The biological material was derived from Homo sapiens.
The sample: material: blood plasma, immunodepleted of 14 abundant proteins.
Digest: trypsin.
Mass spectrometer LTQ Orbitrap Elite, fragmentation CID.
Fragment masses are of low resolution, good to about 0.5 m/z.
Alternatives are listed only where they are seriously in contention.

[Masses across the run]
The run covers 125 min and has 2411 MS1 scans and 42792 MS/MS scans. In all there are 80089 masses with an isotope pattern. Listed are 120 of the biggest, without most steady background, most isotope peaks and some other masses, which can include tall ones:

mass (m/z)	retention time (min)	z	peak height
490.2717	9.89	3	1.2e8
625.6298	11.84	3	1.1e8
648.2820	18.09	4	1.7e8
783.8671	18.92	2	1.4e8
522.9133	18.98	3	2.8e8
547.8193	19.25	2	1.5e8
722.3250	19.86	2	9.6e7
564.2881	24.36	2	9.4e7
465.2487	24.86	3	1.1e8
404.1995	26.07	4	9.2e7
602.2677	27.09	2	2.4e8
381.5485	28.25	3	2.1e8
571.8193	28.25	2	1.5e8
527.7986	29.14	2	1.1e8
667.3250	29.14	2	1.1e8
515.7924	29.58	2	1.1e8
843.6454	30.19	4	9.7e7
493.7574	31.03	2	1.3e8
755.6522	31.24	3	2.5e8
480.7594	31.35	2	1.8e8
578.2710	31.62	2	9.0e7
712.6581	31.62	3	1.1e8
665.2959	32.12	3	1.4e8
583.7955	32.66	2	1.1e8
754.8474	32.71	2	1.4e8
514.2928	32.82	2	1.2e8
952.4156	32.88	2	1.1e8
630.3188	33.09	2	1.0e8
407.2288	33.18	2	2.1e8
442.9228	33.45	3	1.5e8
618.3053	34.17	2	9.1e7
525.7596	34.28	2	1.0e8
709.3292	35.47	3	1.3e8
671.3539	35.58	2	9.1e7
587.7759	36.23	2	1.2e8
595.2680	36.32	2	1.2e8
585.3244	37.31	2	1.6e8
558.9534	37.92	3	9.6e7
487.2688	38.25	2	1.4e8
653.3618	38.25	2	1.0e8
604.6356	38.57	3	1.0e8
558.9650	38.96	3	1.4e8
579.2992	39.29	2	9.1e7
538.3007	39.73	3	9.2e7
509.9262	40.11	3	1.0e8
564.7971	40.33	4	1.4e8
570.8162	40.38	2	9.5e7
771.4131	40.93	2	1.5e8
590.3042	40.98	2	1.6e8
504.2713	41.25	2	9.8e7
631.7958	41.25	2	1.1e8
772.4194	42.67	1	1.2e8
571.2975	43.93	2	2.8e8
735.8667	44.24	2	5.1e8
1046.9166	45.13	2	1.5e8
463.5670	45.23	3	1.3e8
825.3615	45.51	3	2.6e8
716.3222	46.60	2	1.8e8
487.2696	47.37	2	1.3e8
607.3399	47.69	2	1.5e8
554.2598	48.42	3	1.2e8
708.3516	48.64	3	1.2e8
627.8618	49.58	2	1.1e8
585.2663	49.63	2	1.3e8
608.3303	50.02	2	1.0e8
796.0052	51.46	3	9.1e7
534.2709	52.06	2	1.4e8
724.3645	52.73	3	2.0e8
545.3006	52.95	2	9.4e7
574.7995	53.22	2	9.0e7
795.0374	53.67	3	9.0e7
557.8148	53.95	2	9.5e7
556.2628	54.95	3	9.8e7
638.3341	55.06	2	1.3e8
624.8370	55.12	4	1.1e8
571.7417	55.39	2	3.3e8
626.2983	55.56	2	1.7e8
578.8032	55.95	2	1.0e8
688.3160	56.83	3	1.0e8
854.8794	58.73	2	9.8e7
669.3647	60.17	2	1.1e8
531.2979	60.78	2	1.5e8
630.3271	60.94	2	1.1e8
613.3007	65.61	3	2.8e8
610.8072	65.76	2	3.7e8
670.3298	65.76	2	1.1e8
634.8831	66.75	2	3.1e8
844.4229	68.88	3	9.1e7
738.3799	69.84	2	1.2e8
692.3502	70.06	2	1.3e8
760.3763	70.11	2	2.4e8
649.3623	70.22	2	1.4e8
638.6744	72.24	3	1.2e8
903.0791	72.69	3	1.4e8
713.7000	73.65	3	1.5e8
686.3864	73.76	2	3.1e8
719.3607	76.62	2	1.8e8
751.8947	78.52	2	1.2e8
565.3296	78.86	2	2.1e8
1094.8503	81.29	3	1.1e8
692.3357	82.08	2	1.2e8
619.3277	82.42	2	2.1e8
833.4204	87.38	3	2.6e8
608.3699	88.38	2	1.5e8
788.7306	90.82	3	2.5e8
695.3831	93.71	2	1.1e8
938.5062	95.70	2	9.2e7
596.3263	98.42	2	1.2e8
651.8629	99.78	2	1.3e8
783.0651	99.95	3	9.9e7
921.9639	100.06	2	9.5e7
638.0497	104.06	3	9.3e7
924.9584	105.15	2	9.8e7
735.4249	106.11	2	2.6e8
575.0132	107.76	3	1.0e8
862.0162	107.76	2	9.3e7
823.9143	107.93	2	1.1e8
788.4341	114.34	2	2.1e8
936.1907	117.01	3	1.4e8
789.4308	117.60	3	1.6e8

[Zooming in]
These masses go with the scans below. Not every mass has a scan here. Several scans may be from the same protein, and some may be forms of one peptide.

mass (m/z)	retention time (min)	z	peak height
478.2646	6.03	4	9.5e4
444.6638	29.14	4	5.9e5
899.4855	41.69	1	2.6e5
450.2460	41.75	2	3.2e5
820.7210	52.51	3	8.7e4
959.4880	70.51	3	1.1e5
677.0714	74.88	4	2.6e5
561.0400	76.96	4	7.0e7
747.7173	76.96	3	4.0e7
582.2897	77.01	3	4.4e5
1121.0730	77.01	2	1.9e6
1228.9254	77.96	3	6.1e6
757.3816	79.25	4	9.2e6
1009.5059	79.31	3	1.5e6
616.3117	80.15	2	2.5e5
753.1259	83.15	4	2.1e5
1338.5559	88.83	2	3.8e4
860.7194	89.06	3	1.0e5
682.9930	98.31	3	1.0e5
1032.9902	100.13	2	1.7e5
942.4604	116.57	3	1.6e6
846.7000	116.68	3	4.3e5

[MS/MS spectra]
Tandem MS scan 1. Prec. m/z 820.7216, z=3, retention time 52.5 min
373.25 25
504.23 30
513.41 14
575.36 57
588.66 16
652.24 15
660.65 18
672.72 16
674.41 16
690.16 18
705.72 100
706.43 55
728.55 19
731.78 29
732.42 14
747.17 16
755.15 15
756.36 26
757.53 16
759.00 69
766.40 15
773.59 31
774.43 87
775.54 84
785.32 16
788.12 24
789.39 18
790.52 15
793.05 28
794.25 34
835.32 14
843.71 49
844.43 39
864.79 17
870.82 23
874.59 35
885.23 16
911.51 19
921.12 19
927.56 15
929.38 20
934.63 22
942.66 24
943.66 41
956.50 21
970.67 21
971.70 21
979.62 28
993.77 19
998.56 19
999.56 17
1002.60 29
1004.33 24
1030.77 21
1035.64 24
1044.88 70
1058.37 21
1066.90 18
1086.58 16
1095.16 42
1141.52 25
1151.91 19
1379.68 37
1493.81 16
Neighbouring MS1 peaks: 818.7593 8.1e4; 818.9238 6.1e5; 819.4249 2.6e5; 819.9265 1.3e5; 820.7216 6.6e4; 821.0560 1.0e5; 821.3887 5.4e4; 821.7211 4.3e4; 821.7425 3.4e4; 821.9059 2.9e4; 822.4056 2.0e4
Peak identities: 373.25: y3 +TPR; 504.23: y4 +M; 575.36: y5 +A; 674.41: y6 +V; 874.59: y8 +VT; 1002.60: y9 +Q; 652.24: y12^2+ +GQD; 731.78: y13^2+ +C(cam); 998.56: b8; 794.25: b13^2+; 843.71: b14^2+ +V; 943.66: b16^2+ +TV; 1044.88: b18^2+ +AM; 1095.16: b19^2+ +T; 921.12: y17-H2O^2+; 1141.52: b9-NH3; 934.63: b16-H2O^2+; 1035.64: b18-H2O^2+; 774.43: a6
ID: (fo)-RQEC(cam)SIPVC(cam)GQDQVTVAMTPR (prob. 85%)
From: Prothrombin (F2, P00734)

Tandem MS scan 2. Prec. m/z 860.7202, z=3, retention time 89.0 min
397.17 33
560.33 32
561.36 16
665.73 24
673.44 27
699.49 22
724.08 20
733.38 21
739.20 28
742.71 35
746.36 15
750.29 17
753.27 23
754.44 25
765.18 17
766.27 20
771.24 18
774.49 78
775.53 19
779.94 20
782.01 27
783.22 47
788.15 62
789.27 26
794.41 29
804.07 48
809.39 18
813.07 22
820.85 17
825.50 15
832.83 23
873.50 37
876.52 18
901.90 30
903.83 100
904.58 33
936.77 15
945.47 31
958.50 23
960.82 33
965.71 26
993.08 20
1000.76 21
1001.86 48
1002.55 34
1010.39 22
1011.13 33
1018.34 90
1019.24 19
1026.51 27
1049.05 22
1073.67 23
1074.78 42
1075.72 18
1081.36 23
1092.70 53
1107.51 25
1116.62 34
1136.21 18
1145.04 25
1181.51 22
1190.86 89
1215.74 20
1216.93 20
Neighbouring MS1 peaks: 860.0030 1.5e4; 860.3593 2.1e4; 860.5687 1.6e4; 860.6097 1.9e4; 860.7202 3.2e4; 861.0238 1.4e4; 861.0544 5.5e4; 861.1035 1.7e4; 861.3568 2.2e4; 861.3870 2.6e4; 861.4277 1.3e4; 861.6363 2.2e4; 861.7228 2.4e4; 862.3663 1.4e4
Peak identities: 397.17: y3 +SYK; 560.33: y4 +Y; 673.44: y5 +L; 774.49: y6 +T; 873.50: y7 +V; 1116.62: y9 +DQ; 1215.74: y10 +V; 876.52: y14^2+; 1049.05: y17^2+ +SEE; 1190.86: y20^2+ +PGE; 1107.51: b10; 903.83: b16^2+; 1011.13: b18^2+ +TL; 1092.70: b19^2+ +Y; 1136.21: b20^2+ +S; 724.08: b13-H2O^2+; 945.47: b17-H2O^2+; 561.36: y4 iso1; 775.53: y6 iso1
ID: SLPGESEEM(ox)MEEVDQVTLYSYK (prob. 55%) / SLPGESEEMM(ox)EEVDQVTLYSYK (prob. 45%)
From: Inter-alpha-trypsin inhibitor heavy chain H2 (ITIH2, P19823)

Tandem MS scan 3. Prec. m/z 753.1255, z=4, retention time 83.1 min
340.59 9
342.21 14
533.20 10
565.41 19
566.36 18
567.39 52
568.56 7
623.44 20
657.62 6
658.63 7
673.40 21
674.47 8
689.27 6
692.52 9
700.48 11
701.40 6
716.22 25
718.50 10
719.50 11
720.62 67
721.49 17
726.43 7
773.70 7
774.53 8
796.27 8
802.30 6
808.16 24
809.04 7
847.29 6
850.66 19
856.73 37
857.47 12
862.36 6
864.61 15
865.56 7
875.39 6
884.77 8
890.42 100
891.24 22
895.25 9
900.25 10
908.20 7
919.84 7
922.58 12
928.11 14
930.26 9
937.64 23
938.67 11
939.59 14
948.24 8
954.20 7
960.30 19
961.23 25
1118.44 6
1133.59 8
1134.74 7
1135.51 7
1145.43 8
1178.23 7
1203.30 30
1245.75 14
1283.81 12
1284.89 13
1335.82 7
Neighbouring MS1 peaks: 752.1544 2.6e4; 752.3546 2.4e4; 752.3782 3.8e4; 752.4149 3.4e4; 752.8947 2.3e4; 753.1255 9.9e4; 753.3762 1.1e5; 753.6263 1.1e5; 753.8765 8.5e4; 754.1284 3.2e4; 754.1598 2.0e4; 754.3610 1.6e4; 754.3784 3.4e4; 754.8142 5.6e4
Peak identities: 673.40: y6; 774.53: y7 +T; 937.64: y8 +Y; 1133.59: y10 +PV; 567.39: y10^2+; 808.16: y14^2+; 864.61: y15^2+ +I; 1145.43: y20^2+; 802.30: y21^3+ +D; 856.73: y22^3+ +Y; 890.42: y23^3+ +T; 928.11: y24^3+ +I; 960.30: y25^3+ +P; 342.21: b3 +MPI; 875.39: b8; 857.47: b8-H2O; 930.26: b16-H2O^2+; 850.66: b22^3+ or y22-H2O^3+; 674.47: y6 iso1; 938.67: y8 iso1
ID: MPITYDN(-nh3)GFLFIHTDKPVYTPDQSVK (prob. 70%)
From: Complement C5 (C5, P01031), if the peptide is right

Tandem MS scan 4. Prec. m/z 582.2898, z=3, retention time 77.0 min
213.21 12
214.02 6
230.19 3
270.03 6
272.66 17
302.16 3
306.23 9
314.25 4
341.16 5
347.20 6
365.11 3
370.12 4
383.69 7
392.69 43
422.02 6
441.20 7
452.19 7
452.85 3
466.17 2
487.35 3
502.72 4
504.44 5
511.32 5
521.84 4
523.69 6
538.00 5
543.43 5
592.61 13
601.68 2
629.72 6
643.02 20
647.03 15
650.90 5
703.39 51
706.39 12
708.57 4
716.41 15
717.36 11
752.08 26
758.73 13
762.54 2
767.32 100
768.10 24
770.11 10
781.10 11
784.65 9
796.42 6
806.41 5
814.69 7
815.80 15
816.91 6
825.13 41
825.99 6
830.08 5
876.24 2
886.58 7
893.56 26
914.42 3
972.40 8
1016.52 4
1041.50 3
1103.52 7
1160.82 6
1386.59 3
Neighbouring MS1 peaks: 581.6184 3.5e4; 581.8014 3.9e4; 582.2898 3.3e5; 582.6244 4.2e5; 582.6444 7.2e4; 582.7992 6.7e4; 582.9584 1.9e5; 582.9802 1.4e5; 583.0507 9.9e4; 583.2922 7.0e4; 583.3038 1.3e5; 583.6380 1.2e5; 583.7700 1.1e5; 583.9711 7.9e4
Peak identities: 347.20: y3 +ISK; 543.43: y5 +PV; 272.66: y5^2+; 814.69: y8 +DGV; 643.02: y12^2+; 716.41: y13^2+ +F; 767.32: y14^2+ +T; 213.21: b2 +PD; 314.25: b3 +T; 784.65: b7; 392.69: b7^2+; 1103.52: b10 +FDG; 815.80: y15-H2O^2+ or y15-NH3^2+
ID: PDTFEGHFDGVPVISK (prob. 99%)
From: Inter-alpha-trypsin inhibitor heavy chain H2 (ITIH2, P19823)

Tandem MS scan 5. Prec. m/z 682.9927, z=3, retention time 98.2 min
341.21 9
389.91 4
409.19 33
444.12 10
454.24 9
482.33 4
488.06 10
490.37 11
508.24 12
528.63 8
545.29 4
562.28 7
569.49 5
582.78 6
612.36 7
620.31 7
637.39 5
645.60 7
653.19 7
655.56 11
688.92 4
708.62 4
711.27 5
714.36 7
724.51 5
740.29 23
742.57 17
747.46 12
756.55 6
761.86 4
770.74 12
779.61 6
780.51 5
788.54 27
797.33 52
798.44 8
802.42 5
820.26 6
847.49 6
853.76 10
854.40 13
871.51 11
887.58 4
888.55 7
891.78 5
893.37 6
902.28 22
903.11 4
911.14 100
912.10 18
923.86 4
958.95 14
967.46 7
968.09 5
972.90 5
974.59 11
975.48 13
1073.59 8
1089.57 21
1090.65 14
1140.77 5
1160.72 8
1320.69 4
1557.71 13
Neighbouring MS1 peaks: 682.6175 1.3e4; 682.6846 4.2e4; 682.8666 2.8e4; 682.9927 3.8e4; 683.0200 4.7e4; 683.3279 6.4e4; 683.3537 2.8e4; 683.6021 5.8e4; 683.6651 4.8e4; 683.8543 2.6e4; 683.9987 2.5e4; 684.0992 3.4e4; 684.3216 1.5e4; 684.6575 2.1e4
Peak identities: none
ID: unknown

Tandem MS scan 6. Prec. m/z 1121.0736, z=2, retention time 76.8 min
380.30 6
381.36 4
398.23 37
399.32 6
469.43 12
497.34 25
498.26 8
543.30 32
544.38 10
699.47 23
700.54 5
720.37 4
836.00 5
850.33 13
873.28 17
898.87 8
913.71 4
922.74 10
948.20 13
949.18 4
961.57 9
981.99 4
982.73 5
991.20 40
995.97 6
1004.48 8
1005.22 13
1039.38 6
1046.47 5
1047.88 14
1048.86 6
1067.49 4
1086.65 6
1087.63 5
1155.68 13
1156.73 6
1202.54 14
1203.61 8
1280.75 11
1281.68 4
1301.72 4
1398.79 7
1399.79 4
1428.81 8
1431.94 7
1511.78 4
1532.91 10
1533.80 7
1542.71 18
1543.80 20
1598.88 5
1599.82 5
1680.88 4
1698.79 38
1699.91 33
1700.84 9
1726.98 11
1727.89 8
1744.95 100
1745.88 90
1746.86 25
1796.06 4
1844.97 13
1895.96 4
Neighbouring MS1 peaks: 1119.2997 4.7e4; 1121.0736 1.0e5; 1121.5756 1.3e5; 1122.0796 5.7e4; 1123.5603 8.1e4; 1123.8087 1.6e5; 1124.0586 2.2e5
Peak identities: 543.30: y5; 699.47: y7 +GV; 961.57: y9 +FD; 1155.68: y11 +GH; 1532.91: y14 +TFE; 1744.95: y16 +PD; 873.28: y16^2+; 922.74: y17^2+ +V; 991.20: y18^2+ +H; 398.23: b3 +FLH; 497.34: b4 +V; 1086.65: b9; 1280.75: b11 +GH; 1542.71: b13 +FD; 1698.79: b15 +GV; 1796.06: b16 +P; 948.20: b17^2+ +V; 1004.48: b18^2+ +I; 1726.98: y16-H2O; 981.99: y18-H2O^2+; 380.30: b3-H2O; 1680.88: b15-H2O; 469.43: a4; 1047.88: y19^2+ or b19^2+; 399.32: b3 iso1; 498.26: b4 iso1; 544.38: y5 iso1; 700.54: y7 iso1; 1087.63: b9 iso1; 1156.73: y11 iso1; 1281.68: b11 iso1; 1533.80: y14 iso1; 1543.80: b13 iso1; 1699.91: b15 iso1; 1745.88: y16 iso1
ID: FLHVPDTFEGHFDGVPVISK (prob. 99%)
From: Inter-alpha-trypsin inhibitor heavy chain H2 (ITIH2, P19823)

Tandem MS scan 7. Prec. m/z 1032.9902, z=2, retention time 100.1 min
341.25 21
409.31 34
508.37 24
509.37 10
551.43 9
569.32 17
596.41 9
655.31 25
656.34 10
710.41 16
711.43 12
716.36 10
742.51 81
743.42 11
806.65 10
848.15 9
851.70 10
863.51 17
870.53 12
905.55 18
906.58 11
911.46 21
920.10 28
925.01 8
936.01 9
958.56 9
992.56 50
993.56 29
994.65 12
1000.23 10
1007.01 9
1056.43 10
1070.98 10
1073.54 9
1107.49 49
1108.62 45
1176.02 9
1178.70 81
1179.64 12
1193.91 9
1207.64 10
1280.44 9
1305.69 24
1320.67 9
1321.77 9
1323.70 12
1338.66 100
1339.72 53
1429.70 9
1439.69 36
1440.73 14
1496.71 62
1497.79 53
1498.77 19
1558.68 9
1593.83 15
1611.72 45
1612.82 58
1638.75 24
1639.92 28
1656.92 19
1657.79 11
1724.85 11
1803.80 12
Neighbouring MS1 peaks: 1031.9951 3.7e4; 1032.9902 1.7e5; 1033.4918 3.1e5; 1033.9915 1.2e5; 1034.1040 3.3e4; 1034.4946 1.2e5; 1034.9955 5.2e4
Peak identities: 409.31: y3 +FSR; 508.37: y4 +V; 655.31: y5 +F; 742.51: y6 +S; 905.55: y7 +Y; 992.56: y8 +S; 1107.49: y9 +D; 1178.70: y10 +A; 1338.66: y11 +C(cam); 1439.69: y12 +T; 1496.71: y13 +G; 1611.72: y14 +D; 806.65: y14^2+; 1724.85: y15 +L; 920.10: y16^2+ +N; 341.25: b3 +LLN; 569.32: b5 +LD; 958.56: b9; 1073.54: b10 +D; 1323.70: b12 +SY; 1656.92: b15 +SFV; 1803.80: b16 +F; 1320.67: y11-H2O; 1593.83: y14-H2O; 551.43: b5-H2O; 710.41: b7-NH3; 870.53: b8-NH3; 1305.69: b12-H2O; 1638.75: b15-H2O; 509.37: y4 iso1; 656.34: y5 iso1; 743.42: y6 iso1; 906.58: y7 iso1; 993.56: y8 iso1; 1179.64: y10 iso1; 1339.72: y11 iso1; 1440.73: y12 iso1; 1497.79: y13 iso1; 1657.79: b15 iso1
ID: LLNLDGTC(cam)ADSYSFVFSR (prob. 99%)
From: Retinol-binding protein 4 (RBP4, P02753)

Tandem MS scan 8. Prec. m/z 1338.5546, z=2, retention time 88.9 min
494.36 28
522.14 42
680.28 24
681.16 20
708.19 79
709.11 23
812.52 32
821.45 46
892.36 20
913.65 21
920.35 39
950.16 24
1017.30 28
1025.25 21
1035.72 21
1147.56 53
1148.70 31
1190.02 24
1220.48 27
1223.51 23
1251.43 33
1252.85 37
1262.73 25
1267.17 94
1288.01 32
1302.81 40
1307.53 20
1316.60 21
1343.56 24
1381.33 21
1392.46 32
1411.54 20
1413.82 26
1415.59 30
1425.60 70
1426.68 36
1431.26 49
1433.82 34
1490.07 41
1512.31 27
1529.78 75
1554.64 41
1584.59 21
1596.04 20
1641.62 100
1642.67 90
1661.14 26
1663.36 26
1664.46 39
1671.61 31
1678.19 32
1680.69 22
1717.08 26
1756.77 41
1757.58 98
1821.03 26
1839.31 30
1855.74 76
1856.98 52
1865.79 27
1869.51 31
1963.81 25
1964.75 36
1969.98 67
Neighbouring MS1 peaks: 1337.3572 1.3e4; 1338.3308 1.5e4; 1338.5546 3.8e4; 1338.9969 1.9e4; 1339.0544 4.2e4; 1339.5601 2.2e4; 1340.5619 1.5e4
Peak identities: 1147.56: y9; 1262.73: y10 +D; 1425.60: y11 +Y; 1641.62: y13 +TD; 1756.77: y14 +D; 1855.74: y15 +V; 522.14: b5; 708.19: b6 +W; 920.35: b8 +IV; 1251.43: b11 +DTD; 1963.81: b17; 1017.30: b9-H2O; 680.28: a6; 892.36: a8; 1223.51: a11; 812.52: y6 or y13-H2O^2+; 821.45: y13^2+ or b7; 709.11: b6 iso1; 1148.70: y9 iso1; 1426.68: y11 iso1; 1642.67: y13 iso1; 1964.75: b17 iso1
ID: GN(-nh3)DDHWIVDTDYDTYAVQYSC(cam)R (prob. 30%)
From: Retinol-binding protein 4 (RBP4, P02753), if the peptide is right

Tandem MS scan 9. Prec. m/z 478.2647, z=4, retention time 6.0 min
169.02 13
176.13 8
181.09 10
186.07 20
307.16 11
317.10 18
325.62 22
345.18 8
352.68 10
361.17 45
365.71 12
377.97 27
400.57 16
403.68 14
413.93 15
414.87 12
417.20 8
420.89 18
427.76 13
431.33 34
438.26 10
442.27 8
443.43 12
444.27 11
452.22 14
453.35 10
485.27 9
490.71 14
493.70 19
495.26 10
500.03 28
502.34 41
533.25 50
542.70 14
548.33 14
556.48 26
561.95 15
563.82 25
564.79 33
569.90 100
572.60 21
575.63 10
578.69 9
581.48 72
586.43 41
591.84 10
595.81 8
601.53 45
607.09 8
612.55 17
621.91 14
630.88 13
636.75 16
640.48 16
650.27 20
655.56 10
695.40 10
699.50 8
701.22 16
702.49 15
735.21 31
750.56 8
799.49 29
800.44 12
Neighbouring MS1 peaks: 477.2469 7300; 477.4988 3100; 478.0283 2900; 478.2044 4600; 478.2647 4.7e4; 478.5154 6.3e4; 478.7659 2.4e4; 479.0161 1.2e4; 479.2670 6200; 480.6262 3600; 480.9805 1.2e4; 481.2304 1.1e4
Peak identities: 431.33: y3 +QQR; 502.34: y4 +A; 601.53: y5 +V; 702.49: y6 +T; 799.49: y7 +P; 581.48: y10^2+ +SFK; 630.88: y11^2+ +V; 699.50: y12^2+ +H; 735.21: y13^2+ +A; 533.25: y14^3+ +K; 186.07: b2 +GQ; 442.27: b4 +QK; 650.27: b6 +AH; 556.48: b10^2+; 655.56: b12^2+ +PT; 800.44: y7 iso1
ID: GQQKAHVSFKPTVAQQR (prob. 99%)
From: Inter-alpha-trypsin inhibitor heavy chain H2 (ITIH2, P19823)

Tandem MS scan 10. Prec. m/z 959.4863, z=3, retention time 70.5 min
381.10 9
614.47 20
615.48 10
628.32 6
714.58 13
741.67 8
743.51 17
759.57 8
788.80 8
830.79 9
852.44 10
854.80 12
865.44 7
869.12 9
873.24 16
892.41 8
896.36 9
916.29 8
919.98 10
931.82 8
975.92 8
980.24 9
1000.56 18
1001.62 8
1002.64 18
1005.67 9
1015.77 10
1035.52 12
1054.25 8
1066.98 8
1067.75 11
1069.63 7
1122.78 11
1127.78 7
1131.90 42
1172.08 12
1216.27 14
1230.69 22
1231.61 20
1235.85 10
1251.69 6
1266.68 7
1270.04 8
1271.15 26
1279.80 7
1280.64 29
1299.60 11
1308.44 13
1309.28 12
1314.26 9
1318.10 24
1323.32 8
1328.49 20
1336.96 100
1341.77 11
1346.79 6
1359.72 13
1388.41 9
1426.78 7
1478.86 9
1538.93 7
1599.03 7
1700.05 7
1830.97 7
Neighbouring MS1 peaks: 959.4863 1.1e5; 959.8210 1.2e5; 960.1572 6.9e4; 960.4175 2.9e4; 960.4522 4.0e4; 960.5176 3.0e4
Peak identities: 614.47: y6; 743.51: y7 +E; 1000.56: y9 +EQ; 1230.69: y11 +TE; 1359.72: y12 +E; 830.79: y15^2+ +MGL; 1318.10: y25^2+; 1346.79: b13; 1066.98: b20^2+; 1131.90: b21^2+ +E; 1336.96: b25^2+; 1341.77: y12-H2O; 852.44: b8-NH3; 1122.78: b21-H2O^2+; 1271.15: b24-H2O^2+; 615.48: y6 iso1; 1001.62: y9 iso1; 1231.61: y11 iso1
ID: LKPNTPFAATSSMGLETEEQEPSIIGK selected as M+1 (prob. 85%)
From: Protein-glutamine gamma-glutamyltransferase E (TGM3, Q08188)

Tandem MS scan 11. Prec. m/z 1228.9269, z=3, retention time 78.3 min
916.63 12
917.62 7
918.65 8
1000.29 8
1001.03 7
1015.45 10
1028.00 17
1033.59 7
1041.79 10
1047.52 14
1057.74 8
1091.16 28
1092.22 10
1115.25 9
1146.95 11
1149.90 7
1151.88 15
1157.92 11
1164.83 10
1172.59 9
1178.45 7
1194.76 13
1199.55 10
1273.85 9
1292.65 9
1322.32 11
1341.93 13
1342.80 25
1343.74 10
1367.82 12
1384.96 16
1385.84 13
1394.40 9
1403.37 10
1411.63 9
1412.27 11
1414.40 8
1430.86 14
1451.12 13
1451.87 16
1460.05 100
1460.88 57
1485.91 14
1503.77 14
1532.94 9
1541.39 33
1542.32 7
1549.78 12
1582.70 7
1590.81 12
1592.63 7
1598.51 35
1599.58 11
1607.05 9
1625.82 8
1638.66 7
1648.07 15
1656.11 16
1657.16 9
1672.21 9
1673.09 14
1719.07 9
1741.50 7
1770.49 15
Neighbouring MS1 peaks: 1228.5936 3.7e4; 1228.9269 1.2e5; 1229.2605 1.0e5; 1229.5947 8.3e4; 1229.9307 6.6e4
Peak identities: 1341.93: y13; 1625.82: y15 +FH; 1199.55: y22^2+; 1292.65: y24^2+ +SV; 1411.63: y26^2+ +HT; 1460.05: y27^2+ +P; 1503.77: b13; 1172.59: b20^2+; 1607.05: b28^2+; 1741.50: b31^2+ +VVA; 916.63: y10 or b16^2+; 1485.91: b26^2+ or b13-H2O; 1541.39: b27-H2O^2+ or y28^2+
ID: NVQFNYPHTSVTDVTQNNFHN(deam)YFGGSEIVVAGK (prob. 60%)
From: Inter-alpha-trypsin inhibitor heavy chain H2 (ITIH2, P19823), if the peptide is right

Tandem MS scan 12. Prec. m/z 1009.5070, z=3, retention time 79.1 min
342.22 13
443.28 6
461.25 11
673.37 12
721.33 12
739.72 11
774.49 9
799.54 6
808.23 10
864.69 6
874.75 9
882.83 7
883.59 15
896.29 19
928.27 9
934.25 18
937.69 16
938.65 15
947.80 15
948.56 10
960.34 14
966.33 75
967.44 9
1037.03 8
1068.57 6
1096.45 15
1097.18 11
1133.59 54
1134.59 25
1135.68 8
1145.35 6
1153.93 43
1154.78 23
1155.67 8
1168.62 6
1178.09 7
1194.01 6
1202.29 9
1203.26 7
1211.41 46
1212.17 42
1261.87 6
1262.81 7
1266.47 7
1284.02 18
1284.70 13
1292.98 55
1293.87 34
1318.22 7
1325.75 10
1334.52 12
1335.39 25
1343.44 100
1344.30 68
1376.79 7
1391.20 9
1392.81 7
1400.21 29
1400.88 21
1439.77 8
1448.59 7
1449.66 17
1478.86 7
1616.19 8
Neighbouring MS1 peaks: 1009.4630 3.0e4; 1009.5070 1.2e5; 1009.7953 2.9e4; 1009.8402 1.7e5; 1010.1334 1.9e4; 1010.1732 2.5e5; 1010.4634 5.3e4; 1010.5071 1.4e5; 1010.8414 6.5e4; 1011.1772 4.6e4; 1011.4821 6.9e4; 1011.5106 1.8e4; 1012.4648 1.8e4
Peak identities: 461.25: y4; 673.37: y6 +PD; 774.49: y7 +T; 1133.59: y10 +PVY; 1261.87: y11 +K; 1376.79: y12 +D; 739.72: y13^2+ +T; 808.23: y14^2+ +H; 864.69: y15^2+ +I; 1096.45: y19^2+; 1153.93: y20^2+ +N; 1211.41: y21^2+ +D; 1292.98: y22^2+ +Y; 1343.44: y23^2+ +T; 1448.59: y25^2+ +PI; 342.22: b3 +MPI; 721.33: b6 +TYD; 883.59: b15^2+; 947.80: b16^2+ +K; 1202.29: y21-H2O^2+; 1168.62: b20-H2O^2+; 937.69: y8 or y16^2+
ID: MPITYDNGFLFIHTDKPVYTPDQSVK (prob. 99%)
From: Complement C5 (C5, P01031)

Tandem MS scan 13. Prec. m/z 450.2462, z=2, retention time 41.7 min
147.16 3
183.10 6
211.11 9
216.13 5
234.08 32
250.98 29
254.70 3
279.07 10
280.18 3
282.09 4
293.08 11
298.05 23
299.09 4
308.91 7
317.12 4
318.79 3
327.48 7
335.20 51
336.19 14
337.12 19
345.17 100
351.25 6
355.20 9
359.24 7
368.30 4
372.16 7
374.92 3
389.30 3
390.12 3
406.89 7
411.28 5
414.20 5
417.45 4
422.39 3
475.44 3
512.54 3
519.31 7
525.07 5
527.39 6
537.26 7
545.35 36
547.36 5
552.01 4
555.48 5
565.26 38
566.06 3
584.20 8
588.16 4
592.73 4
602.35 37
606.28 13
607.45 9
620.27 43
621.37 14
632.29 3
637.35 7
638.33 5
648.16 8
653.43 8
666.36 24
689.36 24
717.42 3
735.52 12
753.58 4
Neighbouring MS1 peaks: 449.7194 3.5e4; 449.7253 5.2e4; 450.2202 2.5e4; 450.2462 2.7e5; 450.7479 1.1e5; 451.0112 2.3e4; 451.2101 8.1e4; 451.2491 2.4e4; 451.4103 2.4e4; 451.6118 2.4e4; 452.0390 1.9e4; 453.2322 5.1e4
Peak identities: 147.16: y1 +K; 234.08: y2 +S; 335.20: y3 +T; 545.35: y5 +PL; 602.35: y6 +G; 689.36: y7 +S; 345.17: y7^2+; 211.11: b2 +(pyro)-QV; 298.05: b3 +S; 355.20: b4 +G; 565.26: b6 +PL; 666.36: b7 +T; 527.39: y5-H2O; 337.12: b4-H2O; 547.36: b6-H2O; 183.10: a2; 537.26: a6
ID: (pyro)-QVSGPLTSK (prob. 99%)
From: Sex hormone-binding globulin (SHBG, P04278)

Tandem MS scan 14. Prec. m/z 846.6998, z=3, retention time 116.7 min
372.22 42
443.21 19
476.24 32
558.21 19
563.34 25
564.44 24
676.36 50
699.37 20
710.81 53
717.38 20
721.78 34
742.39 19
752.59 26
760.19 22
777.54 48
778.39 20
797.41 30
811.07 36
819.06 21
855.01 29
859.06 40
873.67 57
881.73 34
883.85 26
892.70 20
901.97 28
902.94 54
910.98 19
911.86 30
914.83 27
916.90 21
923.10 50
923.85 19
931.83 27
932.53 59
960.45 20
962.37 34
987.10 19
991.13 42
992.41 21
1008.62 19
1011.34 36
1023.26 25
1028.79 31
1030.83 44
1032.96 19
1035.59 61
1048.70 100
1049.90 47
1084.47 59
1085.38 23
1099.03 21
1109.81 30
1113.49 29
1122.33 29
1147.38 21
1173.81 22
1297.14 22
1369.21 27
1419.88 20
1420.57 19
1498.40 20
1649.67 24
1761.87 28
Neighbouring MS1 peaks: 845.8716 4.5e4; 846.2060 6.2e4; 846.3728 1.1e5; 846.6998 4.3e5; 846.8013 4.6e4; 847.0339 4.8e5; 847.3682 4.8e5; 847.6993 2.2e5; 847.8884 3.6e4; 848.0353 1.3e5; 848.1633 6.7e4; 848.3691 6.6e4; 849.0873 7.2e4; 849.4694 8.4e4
Peak identities: 476.24: y4; 563.34: y5 +S; 676.36: y6 +I; 777.54: y7 +T; 910.98: y16^2+; 991.13: y17^2+ +C(cam); 1048.70: y18^2+ +D; 1084.47: y19^2+ +A; 372.22: b3 +C(pyrocam)VE; 443.21: b4 +A; 558.21: b5 +D; 1420.57: b12; 710.81: b12^2+; 1761.87: b15 +LDL; 881.73: b15^2+; 931.83: b16^2+ +T; 901.97: y16-H2O^2+; 923.10: b16-H2O^2+; 778.39: y7 iso1
ID: C(pyrocam)VEADC(cam)GQMQEELDLTISAETR (prob. 70%)
From: Complement C5 (C5, P01031), if the peptide is right

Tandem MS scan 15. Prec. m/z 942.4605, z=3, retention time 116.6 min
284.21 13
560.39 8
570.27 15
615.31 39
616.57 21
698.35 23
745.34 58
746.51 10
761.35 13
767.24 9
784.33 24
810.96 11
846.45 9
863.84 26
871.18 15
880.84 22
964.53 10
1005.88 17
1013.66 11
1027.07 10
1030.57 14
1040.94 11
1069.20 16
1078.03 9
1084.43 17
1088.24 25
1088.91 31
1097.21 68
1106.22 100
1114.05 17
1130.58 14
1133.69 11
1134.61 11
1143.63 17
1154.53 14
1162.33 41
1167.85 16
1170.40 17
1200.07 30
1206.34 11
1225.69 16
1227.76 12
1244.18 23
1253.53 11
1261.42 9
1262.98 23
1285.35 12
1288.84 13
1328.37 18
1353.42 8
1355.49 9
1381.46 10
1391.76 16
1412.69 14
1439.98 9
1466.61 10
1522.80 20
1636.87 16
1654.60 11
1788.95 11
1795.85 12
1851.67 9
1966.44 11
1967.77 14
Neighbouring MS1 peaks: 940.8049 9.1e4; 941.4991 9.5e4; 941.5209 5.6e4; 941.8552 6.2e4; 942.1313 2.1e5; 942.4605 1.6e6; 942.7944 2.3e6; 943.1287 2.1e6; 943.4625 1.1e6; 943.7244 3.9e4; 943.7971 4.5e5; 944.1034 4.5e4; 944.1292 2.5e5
Peak identities: 745.34: y6; 1030.57: y9 +N(deam)GL; 1143.63: y10 +L; 863.84: y15^2+; 964.53: y17^2+ +DS; 1106.22: y20^2+ +PGE; 1162.33: y21^2+ +L; 615.31: b6; 1013.66: b10; 1288.84: b13 +SST; 1522.80: b15 +SF; 1795.85: b17 +C(cam)L; 1967.77: b19 +N(deam)G; 1040.94: b20^2+ +L; 810.96: y14-H2O^2+; 1097.21: y20-H2O^2+; 746.51: y6 iso1
ID: LFLGALPGEDSSTSFC(cam)LN(deam)GLWAQGQR (prob. 80%)
From: Sex hormone-binding globulin (SHBG, P04278), if the peptide is right

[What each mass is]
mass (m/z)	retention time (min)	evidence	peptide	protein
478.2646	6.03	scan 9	GQQKAHVSFKPTVAQQR	ITIH2
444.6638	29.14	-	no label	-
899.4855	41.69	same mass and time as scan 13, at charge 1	(pyro)-QVSGPLTSK	SHBG
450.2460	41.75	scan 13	(pyro)-QVSGPLTSK	SHBG
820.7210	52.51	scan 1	(fo)-RQEC(cam)SIPVC(cam)GQDQVTVAMTPR	F2
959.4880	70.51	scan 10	LKPNTPFAATSSMGLETEEQEPSIIGK selected as M+1	TGM3
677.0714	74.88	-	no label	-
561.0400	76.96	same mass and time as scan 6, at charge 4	FLHVPDTFEGHFDGVPVISK	ITIH2
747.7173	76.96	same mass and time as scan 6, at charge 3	FLHVPDTFEGHFDGVPVISK	ITIH2
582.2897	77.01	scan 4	PDTFEGHFDGVPVISK	ITIH2
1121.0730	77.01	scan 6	FLHVPDTFEGHFDGVPVISK	ITIH2
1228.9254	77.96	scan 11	NVQFNYPHTSVTDVTQNNFHN(deam)YFGGSEIVVAGK (uncertain)	ITIH2, if the peptide is right
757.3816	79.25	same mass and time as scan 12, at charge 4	MPITYDNGFLFIHTDKPVYTPDQSVK	C5
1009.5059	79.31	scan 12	MPITYDNGFLFIHTDKPVYTPDQSVK	C5
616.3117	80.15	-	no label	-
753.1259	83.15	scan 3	MPITYDN(-nh3)GFLFIHTDKPVYTPDQSVK (uncertain)	C5, if the peptide is right
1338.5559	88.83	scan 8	GN(-nh3)DDHWIVDTDYDTYAVQYSC(cam)R (only a guess)	RBP4, if the peptide is right
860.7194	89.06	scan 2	SLPGESEEM(ox)MEEVDQVTLYSYK (site uncertain)	ITIH2
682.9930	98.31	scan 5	no label	-
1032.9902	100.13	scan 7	LLNLDGTC(cam)ADSYSFVFSR	RBP4
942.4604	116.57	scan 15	LFLGALPGEDSSTSFC(cam)LN(deam)GLWAQGQR (uncertain)	SHBG, if the peptide is right
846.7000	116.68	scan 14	C(pyrocam)VEADC(cam)GQMQEELDLTISAETR (uncertain)	C5, if the peptide is right

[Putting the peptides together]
- Scans 2, 4, 6 and 9: 4 peptides of Inter-alpha-trypsin inhibitor heavy chain H2 (ITIH2, P19823). These scans cover residues 55-76 and 223-259 of its 946 residues. Scan 11 may belong here too.